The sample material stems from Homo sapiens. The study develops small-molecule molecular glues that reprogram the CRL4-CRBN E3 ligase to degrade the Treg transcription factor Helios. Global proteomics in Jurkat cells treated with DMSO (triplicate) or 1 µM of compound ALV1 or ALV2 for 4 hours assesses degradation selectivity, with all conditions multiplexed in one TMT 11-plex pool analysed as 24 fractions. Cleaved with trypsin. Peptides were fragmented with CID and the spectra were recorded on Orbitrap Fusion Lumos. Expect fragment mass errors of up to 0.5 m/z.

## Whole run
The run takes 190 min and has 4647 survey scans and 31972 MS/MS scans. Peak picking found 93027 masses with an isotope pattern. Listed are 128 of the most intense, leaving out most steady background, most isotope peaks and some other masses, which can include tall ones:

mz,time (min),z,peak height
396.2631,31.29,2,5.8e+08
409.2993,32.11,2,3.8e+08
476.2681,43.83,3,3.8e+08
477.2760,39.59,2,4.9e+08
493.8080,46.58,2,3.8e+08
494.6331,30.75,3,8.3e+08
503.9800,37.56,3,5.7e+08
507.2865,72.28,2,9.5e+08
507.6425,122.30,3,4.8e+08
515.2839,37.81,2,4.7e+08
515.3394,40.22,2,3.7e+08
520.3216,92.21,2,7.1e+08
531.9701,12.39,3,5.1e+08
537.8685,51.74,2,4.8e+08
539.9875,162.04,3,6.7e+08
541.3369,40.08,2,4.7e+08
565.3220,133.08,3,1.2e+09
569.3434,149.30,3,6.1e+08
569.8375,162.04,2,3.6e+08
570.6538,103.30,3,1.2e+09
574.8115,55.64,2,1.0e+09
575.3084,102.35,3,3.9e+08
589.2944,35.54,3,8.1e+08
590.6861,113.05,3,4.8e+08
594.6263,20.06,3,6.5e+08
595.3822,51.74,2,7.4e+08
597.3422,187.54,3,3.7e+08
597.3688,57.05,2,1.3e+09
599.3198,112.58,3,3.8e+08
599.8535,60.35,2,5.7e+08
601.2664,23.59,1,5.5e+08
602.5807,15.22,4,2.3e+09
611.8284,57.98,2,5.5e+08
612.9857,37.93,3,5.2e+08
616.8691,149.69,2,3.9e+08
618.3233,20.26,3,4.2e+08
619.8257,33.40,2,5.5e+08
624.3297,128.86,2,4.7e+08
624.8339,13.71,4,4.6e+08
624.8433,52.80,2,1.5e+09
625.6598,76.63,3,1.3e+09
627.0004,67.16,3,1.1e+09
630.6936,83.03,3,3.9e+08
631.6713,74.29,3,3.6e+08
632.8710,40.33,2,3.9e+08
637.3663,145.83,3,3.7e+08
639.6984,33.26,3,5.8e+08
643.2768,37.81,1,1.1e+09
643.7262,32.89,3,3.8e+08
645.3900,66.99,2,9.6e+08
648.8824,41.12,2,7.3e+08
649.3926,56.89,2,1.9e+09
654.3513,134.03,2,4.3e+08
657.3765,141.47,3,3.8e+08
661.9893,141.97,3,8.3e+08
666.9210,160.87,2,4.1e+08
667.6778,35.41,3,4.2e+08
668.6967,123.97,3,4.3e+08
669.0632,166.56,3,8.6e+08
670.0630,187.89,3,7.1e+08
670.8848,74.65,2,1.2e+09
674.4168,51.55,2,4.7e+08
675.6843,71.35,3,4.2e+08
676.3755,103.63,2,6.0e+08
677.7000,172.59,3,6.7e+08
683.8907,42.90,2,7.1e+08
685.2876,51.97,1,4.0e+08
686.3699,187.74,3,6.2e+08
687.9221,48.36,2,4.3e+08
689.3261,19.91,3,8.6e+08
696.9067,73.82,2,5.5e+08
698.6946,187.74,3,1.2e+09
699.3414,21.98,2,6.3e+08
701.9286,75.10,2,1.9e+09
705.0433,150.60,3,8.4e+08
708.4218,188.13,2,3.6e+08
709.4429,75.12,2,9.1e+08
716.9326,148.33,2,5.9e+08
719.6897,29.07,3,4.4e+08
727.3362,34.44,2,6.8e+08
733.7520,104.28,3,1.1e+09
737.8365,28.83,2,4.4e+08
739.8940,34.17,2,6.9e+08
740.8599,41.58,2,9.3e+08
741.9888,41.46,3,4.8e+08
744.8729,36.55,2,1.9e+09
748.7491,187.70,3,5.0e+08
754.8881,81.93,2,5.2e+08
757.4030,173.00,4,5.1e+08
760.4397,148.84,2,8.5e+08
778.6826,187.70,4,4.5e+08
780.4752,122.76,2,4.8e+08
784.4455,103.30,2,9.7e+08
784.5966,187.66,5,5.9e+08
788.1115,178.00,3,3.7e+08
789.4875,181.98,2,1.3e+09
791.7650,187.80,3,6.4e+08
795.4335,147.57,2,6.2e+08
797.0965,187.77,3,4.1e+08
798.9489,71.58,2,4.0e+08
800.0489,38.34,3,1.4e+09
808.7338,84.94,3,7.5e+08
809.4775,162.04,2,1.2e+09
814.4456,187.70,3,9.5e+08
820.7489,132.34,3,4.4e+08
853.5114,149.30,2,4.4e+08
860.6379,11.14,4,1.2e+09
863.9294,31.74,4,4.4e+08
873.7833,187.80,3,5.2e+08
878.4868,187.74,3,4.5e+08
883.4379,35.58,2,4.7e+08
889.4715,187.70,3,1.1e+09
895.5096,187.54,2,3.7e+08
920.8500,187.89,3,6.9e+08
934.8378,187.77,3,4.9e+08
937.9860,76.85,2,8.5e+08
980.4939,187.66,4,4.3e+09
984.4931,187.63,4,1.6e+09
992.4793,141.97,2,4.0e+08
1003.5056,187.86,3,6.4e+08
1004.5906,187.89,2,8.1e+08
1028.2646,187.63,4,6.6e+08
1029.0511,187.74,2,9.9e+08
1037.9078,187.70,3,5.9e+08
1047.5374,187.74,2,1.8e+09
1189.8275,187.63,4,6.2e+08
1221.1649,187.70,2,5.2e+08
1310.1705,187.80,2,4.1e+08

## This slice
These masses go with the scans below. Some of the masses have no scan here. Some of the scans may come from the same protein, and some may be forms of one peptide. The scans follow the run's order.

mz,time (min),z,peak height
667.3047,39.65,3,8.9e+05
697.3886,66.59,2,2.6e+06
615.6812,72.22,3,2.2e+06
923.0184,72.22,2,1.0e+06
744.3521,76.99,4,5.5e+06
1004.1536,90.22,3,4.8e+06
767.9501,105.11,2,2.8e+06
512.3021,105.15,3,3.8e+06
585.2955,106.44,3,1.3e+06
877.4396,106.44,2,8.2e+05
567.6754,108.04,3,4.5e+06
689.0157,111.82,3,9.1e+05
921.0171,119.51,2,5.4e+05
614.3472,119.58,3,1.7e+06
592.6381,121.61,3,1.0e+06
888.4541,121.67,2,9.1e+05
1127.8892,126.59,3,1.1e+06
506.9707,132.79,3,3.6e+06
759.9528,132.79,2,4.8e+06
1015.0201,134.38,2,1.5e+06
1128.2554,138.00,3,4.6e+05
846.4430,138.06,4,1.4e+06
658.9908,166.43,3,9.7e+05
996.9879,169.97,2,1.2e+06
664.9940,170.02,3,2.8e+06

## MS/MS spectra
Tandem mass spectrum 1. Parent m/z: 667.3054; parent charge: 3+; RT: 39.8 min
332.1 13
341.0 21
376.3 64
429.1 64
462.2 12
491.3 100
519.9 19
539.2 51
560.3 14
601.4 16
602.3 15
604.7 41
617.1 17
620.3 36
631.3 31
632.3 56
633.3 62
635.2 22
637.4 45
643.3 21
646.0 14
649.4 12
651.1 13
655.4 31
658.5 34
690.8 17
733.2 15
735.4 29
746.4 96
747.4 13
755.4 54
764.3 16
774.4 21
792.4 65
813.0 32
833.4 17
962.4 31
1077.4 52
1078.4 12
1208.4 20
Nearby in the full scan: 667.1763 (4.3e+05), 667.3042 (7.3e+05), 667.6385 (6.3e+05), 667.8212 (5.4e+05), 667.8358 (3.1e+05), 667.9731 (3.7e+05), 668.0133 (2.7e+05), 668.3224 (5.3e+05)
Best hit: [+229.1629]-NEC[+57.0215]ISEDMGDEDK[+229.1629], firm, 99%
From: BRCA1-A complex subunit RAP80 (UIMC1, Q96RL1)
What each peak is: 376.3 is y1, 462.2 is y6++, 491.3 is y2, 519.9 is y7++, 539.2 is b7++, 604.7 is b8++, 620.3 is y3, 633.3 is b9++ or b3, 690.8 is b10++, 735.4 is y4, 746.4 is b4, 747.4 is b4 isotope, 755.4 is b11++, 764.3 is y11++, 774.4 is y5-H2O, 792.4 is y5, 813.0 is b12++, 833.4 is b5, 962.4 is b6, 1077.4 is b7, 1078.4 is b7 isotope, 1208.4 is b8

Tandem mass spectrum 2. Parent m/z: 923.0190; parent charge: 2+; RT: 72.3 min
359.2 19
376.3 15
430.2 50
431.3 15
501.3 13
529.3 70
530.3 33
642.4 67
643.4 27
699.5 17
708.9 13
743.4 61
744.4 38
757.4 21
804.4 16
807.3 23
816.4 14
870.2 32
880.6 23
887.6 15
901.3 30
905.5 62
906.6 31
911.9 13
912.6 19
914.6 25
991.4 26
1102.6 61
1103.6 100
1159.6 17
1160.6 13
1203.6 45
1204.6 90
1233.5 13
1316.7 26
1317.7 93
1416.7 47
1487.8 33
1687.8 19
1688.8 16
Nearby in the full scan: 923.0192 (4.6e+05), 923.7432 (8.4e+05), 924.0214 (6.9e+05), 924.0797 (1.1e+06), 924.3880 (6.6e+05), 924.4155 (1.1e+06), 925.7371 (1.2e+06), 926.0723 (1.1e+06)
Best hit: [+229.1629]-EAVITPVASATQSVSR, good, 90%
From: Retinoblastoma-like protein 1 (RBL1, P28749)
What each peak is: 359.2 is b1, 430.2 is b2, 431.3 is b2 isotope, 501.3 is a3, 529.3 is b3, 530.3 is b3 isotope, 642.4 is b4, 643.4 is b4 isotope, 699.5 is y14-H2O++, 743.4 is b5, 744.4 is b5 isotope, 1102.6 is y11, 1203.6 is y12, 1316.7 is y13

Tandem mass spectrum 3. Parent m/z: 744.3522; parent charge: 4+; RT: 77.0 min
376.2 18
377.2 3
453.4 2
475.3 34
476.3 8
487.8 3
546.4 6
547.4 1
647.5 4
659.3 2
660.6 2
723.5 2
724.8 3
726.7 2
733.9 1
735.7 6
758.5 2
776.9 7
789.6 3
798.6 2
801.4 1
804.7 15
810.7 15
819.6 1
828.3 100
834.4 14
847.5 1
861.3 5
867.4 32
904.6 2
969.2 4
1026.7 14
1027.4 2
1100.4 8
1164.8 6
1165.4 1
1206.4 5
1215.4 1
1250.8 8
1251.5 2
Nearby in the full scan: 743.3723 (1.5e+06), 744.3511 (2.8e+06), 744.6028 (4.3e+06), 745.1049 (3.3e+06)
Best hit: [+229.1629]-NRPDYVSEEEEDDEDFETAVK[+229.1629], firm, 99%
From: E3 SUMO-protein ligase RanBP2 (RANBP2, P49792)
What each peak is: 376.2 is y1, 377.2 is y1 isotope, 475.3 is y2, 476.3 is y2 isotope, 487.8 is b6++, 546.4 is y3, 547.4 is y3 isotope, 647.5 is y4, 660.6 is b9++, 724.8 is b10++, 789.6 is b11++, 828.3 is y12++, 969.2 is b14++, 1026.7 is b15++, 1164.8 is b17++, 1250.8 is b19++

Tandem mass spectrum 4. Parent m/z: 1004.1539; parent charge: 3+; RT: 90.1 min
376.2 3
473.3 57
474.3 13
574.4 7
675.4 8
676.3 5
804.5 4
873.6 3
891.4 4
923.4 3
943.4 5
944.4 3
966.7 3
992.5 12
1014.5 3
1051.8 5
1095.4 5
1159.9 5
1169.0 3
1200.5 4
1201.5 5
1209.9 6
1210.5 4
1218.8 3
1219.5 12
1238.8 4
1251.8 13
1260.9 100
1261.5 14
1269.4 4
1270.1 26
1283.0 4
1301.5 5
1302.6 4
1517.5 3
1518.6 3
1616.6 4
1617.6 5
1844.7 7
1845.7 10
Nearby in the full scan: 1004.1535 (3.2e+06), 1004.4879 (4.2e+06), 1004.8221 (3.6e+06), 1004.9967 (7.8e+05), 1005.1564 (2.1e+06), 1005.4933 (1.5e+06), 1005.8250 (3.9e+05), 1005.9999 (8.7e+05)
Best hit: TDVIQGDDVADATSEVEVSSTSETTPK[+229.1629], firm, 99%
From: E3 SUMO-protein ligase RanBP2 (RANBP2, P49792)
What each peak is: 376.2 is y1, 473.3 is y2, 474.3 is y2 isotope, 574.4 is y3, 675.4 is y4, 804.5 is y5, 891.4 is y6, 923.4 is b18++, 943.4 is b9, 944.4 is b9 isotope, 992.5 is y7, 1014.5 is b10, 1169.0 is b23++, 1200.5 is b12, 1209.9 is b24-H2O++, 1219.5 is b24++, 1260.9 is b25-H2O++, 1261.5 is b25-NH3++, 1269.4 is b25++, 1301.5 is b13, 1302.6 is b13 isotope, 1517.5 is b15, 1518.6 is b15 isotope, 1616.6 is b16, 1844.7 is b18

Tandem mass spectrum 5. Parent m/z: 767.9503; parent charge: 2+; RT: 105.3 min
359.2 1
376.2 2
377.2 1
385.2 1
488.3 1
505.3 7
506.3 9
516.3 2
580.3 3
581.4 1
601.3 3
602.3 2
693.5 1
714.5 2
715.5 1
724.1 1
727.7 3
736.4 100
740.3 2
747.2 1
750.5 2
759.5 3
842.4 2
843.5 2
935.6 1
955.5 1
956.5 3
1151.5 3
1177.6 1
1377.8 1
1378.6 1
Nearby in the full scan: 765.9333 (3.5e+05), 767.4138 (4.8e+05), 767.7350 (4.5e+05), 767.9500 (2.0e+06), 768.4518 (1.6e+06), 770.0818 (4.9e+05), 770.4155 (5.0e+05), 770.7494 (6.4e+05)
Best hit: [+229.1629]-ELELQIGM[+15.9949]K[+229.1629], good, 90%
From: RUN and FYVE domain-containing protein 1 (RUFY1, Q96T51)
What each peak is: 376.2 is y1, 505.3 is y2-H2O, 506.3 is y2-NH3, 580.3 is y3, 581.4 is y3 isotope, 601.3 is b3, 842.4 is b5, 955.5 is b6

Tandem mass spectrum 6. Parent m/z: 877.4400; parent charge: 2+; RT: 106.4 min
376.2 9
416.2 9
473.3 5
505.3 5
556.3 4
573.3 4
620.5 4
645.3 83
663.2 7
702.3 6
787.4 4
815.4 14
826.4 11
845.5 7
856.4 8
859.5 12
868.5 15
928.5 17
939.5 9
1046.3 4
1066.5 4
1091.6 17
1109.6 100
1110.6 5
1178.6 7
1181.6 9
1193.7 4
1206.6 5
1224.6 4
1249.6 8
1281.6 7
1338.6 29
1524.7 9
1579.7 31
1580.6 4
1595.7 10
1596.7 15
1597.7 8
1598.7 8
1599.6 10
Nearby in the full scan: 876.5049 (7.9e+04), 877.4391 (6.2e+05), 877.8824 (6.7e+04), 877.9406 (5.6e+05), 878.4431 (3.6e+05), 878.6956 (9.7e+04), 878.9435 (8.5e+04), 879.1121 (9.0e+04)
Best hit: [+229.1629]-WGGDGLLYSASQDR, firm, 99%
From: Notchless protein homolog 1 (NLE1, Q9NVX2)
What each peak is: 416.2 is b1, 473.3 is b2, 505.3 is y4, 645.3 is b4, 663.2 is y6, 702.3 is b5, 787.4 is a6, 815.4 is b6, 826.4 is y7, 868.5 is p-H2O++, 928.5 is b7, 939.5 is y8, 1091.6 is b8, 1109.6 is y10, 1110.6 is y10 isotope, 1178.6 is b9, 1206.6 is y11-H2O, 1224.6 is y11, 1249.6 is b10, 1281.6 is y12, 1338.6 is y13, 1579.7 is b13, 1580.6 is b13 isotope

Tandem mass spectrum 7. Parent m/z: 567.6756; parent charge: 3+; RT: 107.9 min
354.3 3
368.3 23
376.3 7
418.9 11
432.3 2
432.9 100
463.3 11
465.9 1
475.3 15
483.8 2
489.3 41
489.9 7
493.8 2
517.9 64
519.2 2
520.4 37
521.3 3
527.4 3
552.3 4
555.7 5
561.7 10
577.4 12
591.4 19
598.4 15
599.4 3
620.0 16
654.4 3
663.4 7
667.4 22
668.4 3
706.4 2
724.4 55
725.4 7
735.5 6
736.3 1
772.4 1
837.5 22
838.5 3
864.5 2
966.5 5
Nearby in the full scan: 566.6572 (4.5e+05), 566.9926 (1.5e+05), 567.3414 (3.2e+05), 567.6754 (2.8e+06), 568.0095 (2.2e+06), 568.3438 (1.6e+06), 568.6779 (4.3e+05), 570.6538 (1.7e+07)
Best hit: [+229.1629]-ALLAHEIGFGSK[+229.1629], firm, 99%
From: Parkinson disease protein 7 (PARK7, Q99497)
What each peak is: 368.3 is b5++, 376.3 is y1, 432.9 is b6++, 463.3 is y2, 489.3 is b7++, 517.9 is b8++, 520.4 is y3, 521.3 is y3 isotope, 527.4 is b3, 552.3 is y8++, 561.7 is p-H2O+++, 591.4 is b9++, 598.4 is b4, 599.4 is b4 isotope, 620.0 is b10++, 654.4 is b11-H2O++, 663.4 is b11++, 667.4 is y4, 668.4 is y4 isotope, 724.4 is y5, 725.4 is y5 isotope, 735.5 is b5, 736.3 is b5 isotope, 837.5 is y6, 838.5 is y6 isotope, 864.5 is b6, 966.5 is y7

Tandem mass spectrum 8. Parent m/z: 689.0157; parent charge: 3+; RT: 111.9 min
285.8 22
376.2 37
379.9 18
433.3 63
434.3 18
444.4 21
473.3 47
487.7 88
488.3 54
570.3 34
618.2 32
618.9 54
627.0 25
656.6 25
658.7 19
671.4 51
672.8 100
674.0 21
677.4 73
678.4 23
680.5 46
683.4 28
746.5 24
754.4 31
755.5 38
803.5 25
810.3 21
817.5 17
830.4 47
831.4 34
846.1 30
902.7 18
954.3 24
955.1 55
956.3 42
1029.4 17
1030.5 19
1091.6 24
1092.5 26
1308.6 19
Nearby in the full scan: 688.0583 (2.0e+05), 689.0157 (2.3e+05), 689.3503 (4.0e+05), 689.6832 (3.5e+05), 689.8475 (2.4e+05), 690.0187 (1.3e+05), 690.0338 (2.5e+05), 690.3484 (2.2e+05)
Best hit: [+229.1629]-MVYMFQYDSTHGK[+229.1629], firm, 99%
From: Glyceraldehyde-3-phosphate dehydrogenase (GAPDH, P04406)
What each peak is: 285.8 is y3++, 376.2 is y1, 379.9 is y5++, 433.3 is y2, 434.3 is y2 isotope, 570.3 is y3, 656.6 is y9++, 671.4 is y4, 754.4 is b4, 803.5 is y11++, 1029.4 is b6

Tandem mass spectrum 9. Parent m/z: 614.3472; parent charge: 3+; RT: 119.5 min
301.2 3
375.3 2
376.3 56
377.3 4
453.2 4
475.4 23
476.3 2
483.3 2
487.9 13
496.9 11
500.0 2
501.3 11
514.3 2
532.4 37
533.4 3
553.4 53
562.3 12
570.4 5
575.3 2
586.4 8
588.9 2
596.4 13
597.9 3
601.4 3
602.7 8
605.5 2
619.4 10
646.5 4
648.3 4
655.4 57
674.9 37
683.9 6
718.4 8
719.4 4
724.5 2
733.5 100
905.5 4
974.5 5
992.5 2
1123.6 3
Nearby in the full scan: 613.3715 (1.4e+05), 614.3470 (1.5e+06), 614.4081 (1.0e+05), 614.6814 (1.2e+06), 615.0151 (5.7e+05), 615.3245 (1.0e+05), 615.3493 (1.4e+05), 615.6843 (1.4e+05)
Best hit: [+229.1629]-APSYSGLSMVSGVK[+229.1629], firm, 99%
From: Spastin (SPAST, Q9UBP0)
What each peak is: 301.2 is b1, 376.3 is y1, 377.3 is y1 isotope, 453.2 is b7++, 475.4 is y2, 476.3 is y2 isotope, 487.9 is b8-H2O++, 496.9 is b8++, 514.3 is y3-H2O, 532.4 is y3, 533.4 is y3 isotope, 553.4 is b9-H2O++, 562.3 is b9++, 601.4 is y4-H2O, 619.4 is y4, 646.5 is b11-H2O++, 648.3 is b4, 655.4 is b11++, 674.9 is b12-H2O++, 683.9 is b12++, 718.4 is y5, 719.4 is y5 isotope, 733.5 is b13++, 905.5 is b7, 974.5 is b8-H2O, 992.5 is b8, 1123.6 is b9

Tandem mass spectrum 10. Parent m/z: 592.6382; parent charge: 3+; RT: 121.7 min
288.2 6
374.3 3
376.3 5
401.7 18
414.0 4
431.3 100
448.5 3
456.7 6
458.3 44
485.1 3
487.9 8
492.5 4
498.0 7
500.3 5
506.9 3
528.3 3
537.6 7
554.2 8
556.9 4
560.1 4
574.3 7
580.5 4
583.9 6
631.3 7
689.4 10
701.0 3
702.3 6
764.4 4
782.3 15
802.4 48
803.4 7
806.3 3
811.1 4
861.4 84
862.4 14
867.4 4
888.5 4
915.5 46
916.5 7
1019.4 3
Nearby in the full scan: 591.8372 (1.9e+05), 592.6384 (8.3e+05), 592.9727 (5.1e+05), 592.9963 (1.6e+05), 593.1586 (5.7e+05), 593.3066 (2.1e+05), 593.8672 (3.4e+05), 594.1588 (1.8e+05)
Best hit: [+229.1629]-LAC[+57.0215]DLLPC[+57.0215]NSDLR, firm, 99%
From: Ankyrin repeat domain-containing protein 39 (ANKRD39, Q53RE8)
What each peak is: 288.2 is y2, 401.7 is b5++, 431.3 is y7++, 458.3 is b6++, 487.9 is y8++, 506.9 is b7++, 574.3 is b3, 689.4 is b4, 764.4 is y6, 802.4 is b5, 803.4 is b5 isotope, 861.4 is y7, 862.4 is y7 isotope, 915.5 is b6, 916.5 is b6 isotope

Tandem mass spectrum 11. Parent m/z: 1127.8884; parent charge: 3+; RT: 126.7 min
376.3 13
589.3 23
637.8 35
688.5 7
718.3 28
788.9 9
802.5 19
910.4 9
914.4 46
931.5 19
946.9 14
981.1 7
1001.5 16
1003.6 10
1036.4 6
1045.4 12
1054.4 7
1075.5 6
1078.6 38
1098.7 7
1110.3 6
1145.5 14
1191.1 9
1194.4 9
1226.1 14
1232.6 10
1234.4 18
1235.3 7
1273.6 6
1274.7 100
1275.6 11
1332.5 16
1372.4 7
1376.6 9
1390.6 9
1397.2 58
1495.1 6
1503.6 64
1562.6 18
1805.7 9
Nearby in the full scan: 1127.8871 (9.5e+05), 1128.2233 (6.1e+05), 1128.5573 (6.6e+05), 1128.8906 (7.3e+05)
Best hit: [+229.1629]-TEEEPVSGSSGSWDQSSQPVFENVNVK[+229.1629], firm, 99%
From: BRCA1-A complex subunit RAP80 (UIMC1, Q96RL1)
What each peak is: 376.3 is y1, 589.3 is b3 or y3, 637.8 is y9++, 688.5 is y4, 718.3 is b4, 788.9 is y12++, 802.5 is y5, 910.4 is y14++, 914.4 is b6, 931.5 is y6, 946.9 is b16++, 1001.5 is b7, 1003.6 is y15++, 1045.4 is b18-H2O++, 1054.4 is b18++, 1075.5 is y17++, 1078.6 is y7, 1110.3 is y18-H2O++, 1145.5 is b9, 1191.1 is y20++, 1232.6 is b10, 1234.4 is y21++, 1274.7 is y9, 1275.6 is y9 isotope, 1332.5 is y23++, 1376.6 is b12, 1397.2 is y24++ or b24++, 1503.6 is b26++, 1562.6 is b13, 1805.7 is b15

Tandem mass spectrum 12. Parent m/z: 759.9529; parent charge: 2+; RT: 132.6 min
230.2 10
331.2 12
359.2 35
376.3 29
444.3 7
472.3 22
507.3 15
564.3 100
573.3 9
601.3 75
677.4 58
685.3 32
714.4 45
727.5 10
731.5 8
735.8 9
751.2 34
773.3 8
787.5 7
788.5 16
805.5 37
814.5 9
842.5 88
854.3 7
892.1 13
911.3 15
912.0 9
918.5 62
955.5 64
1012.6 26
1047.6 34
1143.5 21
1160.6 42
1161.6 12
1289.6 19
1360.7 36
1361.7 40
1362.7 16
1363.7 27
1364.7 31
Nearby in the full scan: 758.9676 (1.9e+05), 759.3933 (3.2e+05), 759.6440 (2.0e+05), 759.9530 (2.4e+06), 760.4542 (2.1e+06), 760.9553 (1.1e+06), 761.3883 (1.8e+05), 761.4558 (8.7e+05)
Relative to scan 5, this peptide measures about 15.99 Da lighter. The peaks in common include scan 5's b3, b5, b6 and y1. Shifted by that mass: that scan's y3 to 564.3.
Best hit: [+229.1629]-ELELQIGMK[+229.1629], firm, 99%
From: RUN and FYVE domain-containing protein 1 (RUFY1, Q96T51)
What each peak is: 331.2 is a1, 359.2 is b1, 376.3 is y1, 444.3 is a2, 472.3 is b2, 507.3 is y2, 564.3 is y3, 573.3 is a3, 601.3 is b3, 677.4 is y4, 714.4 is b4, 751.2 is p-H2O++, 787.5 is y5-H2O, 788.5 is y5-NH3, 805.5 is y5, 814.5 is a5, 842.5 is b5, 918.5 is y6, 955.5 is b6, 1012.6 is b7, 1047.6 is y7, 1143.5 is b8, 1160.6 is y8, 1161.6 is y8 isotope

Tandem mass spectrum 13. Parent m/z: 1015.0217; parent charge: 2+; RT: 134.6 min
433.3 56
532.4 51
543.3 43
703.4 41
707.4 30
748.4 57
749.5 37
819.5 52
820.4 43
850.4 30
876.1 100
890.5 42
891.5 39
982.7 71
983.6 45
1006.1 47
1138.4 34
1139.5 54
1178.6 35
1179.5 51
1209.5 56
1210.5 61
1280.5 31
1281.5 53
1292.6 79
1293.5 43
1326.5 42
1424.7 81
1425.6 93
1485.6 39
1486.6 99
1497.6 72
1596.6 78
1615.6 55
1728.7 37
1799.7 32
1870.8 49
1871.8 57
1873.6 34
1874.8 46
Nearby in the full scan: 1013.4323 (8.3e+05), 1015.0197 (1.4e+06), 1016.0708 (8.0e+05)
Best hit: [+229.1629]-ALEC[+57.0215]FC[+57.0215]QAASEVGK[+229.1629] via the M+1 peak, firm, 98%
From: Nuclear pore complex protein Nup160 (NUP160, Q12769)
What each peak is: 433.3 is y2, 532.4 is y3, 543.3 is b3, 703.4 is b4, 748.4 is y5, 819.5 is y6, 850.4 is b5, 890.5 is y7, 1138.4 is b7, 1178.6 is y9, 1209.5 is b8, 1280.5 is b9, 1485.6 is y11

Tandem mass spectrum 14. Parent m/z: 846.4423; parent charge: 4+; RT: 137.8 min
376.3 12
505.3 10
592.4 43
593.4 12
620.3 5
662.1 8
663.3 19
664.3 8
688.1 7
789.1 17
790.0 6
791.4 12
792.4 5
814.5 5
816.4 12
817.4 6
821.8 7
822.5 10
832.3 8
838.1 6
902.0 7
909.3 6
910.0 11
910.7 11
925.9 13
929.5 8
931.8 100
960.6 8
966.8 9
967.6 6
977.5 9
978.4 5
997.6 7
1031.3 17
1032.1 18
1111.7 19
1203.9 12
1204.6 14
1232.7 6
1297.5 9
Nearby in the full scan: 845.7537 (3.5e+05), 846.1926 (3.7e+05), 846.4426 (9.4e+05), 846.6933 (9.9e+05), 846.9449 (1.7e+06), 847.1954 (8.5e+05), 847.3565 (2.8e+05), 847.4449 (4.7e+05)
Best hit: [+229.1629]-GFGEPVLPRPPSLIQNEC[+57.0215]GQGEQASEK[+229.1629], firm, 99%
From: BRCA1-A complex subunit RAP80 (UIMC1, Q96RL1)
What each peak is: 376.3 is y1, 505.3 is y2, 592.4 is y3, 593.4 is y3 isotope, 620.3 is b4, 662.1 is y10++, 663.3 is y4, 664.3 is y4 isotope, 789.1 is b13++, 791.4 is y5, 792.4 is y5 isotope, 816.4 is b6, 817.4 is b6 isotope, 910.0 is b15++, 929.5 is b7, 960.6 is y15++, 966.8 is b16++, 977.5 is y7, 978.4 is y7 isotope, 1031.3 is b17++, 1203.9 is b20++

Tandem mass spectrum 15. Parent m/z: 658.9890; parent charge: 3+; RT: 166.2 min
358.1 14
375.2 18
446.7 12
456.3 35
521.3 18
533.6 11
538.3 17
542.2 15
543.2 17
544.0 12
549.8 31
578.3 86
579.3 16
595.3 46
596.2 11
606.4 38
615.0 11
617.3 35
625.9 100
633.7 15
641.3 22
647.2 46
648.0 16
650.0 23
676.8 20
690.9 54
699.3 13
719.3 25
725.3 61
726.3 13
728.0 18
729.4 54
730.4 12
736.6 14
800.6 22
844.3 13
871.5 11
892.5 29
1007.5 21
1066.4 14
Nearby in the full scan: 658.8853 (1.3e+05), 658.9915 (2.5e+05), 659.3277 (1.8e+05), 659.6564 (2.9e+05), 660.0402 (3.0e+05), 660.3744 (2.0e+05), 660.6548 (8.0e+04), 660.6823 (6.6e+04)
Best hit: [+229.1629]-LISWYDNEFGYS[-18.0106]NR, good, 85%
From: Glyceraldehyde-3-phosphate dehydrogenase (GAPDH, P04406)
What each peak is: 358.1 is y3, 456.3 is b2, 521.3 is y4, 542.2 is y9++, 543.2 is b3, 578.3 is y5, 579.3 is y5 isotope, 625.9 is b8++, 699.3 is b9++, 725.3 is y6, 726.3 is y6 isotope, 728.0 is b10++, 729.4 is b4, 730.4 is b4 isotope, 800.6 is b11-H2O++, 892.5 is b5, 1007.5 is b6, 1066.4 is y9-NH3

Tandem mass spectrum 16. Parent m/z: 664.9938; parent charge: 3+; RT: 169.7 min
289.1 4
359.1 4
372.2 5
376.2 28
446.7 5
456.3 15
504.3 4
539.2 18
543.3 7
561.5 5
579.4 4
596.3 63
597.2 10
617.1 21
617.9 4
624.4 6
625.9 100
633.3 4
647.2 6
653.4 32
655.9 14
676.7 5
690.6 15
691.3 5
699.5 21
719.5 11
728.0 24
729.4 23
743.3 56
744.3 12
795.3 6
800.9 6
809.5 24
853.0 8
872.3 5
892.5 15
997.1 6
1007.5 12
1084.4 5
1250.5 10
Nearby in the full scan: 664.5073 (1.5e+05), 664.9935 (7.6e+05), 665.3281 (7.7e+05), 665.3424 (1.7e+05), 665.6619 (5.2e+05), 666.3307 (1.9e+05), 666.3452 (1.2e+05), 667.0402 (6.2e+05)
Against scan 15, this peptide measures about 18.01 Da heavier. Recurring here: that scan's b2, b3, b4, b5, b6, b8++, b9++ and b10++. Moved by the same mass: that scan's y3 to 376.2, y4 to 539.2, y5 to 596.3, y6 to 743.3.
Best hit: [+229.1629]-LISWYDNEFGYSNR, firm, 99%
From: Glyceraldehyde-3-phosphate dehydrogenase (GAPDH, P04406)
What each peak is: 289.1 is y2, 359.1 is y3-NH3, 372.2 is y6++, 376.2 is y3, 446.7 is b5++, 456.3 is b2, 504.3 is b6++, 539.2 is y4, 543.3 is b3, 561.5 is b7++, 596.3 is y5, 597.2 is y5 isotope, 625.9 is b8++, 633.3 is y10++, 690.6 is b9-H2O++, 699.5 is b9++, 728.0 is b10++, 729.4 is b4, 743.3 is y6, 744.3 is y6 isotope, 809.5 is b11++, 853.0 is b12++, 872.3 is y7, 892.5 is b5, 1007.5 is b6, 1084.4 is y9-NH3, 1250.5 is b8

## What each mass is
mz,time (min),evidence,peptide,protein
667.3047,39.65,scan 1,[+229.1629]-NEC[+57.0215]ISEDMGDEDK[+229.1629],UIMC1
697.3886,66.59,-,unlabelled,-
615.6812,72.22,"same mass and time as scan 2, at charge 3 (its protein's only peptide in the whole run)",[+229.1629]-EAVITPVASATQSVSR,RBL1 (rests on one peptide)
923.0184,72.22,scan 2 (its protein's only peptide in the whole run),[+229.1629]-EAVITPVASATQSVSR,RBL1 (rests on one peptide)
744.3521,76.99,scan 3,[+229.1629]-NRPDYVSEEEEDDEDFETAVK[+229.1629],RANBP2
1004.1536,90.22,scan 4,TDVIQGDDVADATSEVEVSSTSETTPK[+229.1629],RANBP2
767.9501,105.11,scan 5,[+229.1629]-ELELQIGM[+15.9949]K[+229.1629],RUFY1
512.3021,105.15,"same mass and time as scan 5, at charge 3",[+229.1629]-ELELQIGM[+15.9949]K[+229.1629],RUFY1
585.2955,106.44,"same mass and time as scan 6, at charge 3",[+229.1629]-WGGDGLLYSASQDR,NLE1
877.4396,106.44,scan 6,[+229.1629]-WGGDGLLYSASQDR,NLE1
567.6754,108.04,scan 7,[+229.1629]-ALLAHEIGFGSK[+229.1629],PARK7
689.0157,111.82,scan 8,[+229.1629]-MVYMFQYDSTHGK[+229.1629],GAPDH
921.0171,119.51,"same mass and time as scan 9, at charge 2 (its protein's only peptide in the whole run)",[+229.1629]-APSYSGLSMVSGVK[+229.1629],SPAST (rests on one peptide)
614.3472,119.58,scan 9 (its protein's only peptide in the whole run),[+229.1629]-APSYSGLSMVSGVK[+229.1629],SPAST (rests on one peptide)
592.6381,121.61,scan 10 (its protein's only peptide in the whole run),[+229.1629]-LAC[+57.0215]DLLPC[+57.0215]NSDLR,ANKRD39 (rests on one peptide)
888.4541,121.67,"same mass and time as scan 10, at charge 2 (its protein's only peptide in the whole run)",[+229.1629]-LAC[+57.0215]DLLPC[+57.0215]NSDLR,ANKRD39 (rests on one peptide)
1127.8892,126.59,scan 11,[+229.1629]-TEEEPVSGSSGSWDQSSQPVFENVNVK[+229.1629],UIMC1
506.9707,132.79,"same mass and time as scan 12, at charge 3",[+229.1629]-ELELQIGMK[+229.1629],RUFY1
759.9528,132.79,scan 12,[+229.1629]-ELELQIGMK[+229.1629],RUFY1
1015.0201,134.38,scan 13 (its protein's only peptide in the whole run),[+229.1629]-ALEC[+57.0215]FC[+57.0215]QAASEVGK[+229.1629] via the M+1 peak,NUP160 (rests on one peptide)
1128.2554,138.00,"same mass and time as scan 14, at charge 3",[+229.1629]-GFGEPVLPRPPSLIQNEC[+57.0215]GQGEQASEK[+229.1629],UIMC1
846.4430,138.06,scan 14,[+229.1629]-GFGEPVLPRPPSLIQNEC[+57.0215]GQGEQASEK[+229.1629],UIMC1
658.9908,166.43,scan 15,[+229.1629]-LISWYDNEFGYS[-18.0106]NR,GAPDH
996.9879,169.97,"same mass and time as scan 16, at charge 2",[+229.1629]-LISWYDNEFGYSNR,GAPDH
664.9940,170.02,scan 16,[+229.1629]-LISWYDNEFGYSNR,GAPDH

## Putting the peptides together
- Scans 1, 11 and 14: 3 peptides of BRCA1-A complex subunit RAP80 (UIMC1, Q96RL1). These scans cover residues 189-215 and 319-358 of its 719 residues.
- Scans 3 and 4: 2 peptides of E3 SUMO-protein ligase RanBP2 (RANBP2, P49792). These scans cover residues 2480-2506 and 2662-2682 of its 3224 residues.
- Scans 8, 15 and 16: 2 peptides of Glyceraldehyde-3-phosphate dehydrogenase (GAPDH, P04406). These scans cover residues 43-55 and 310-323 of its 335 residues.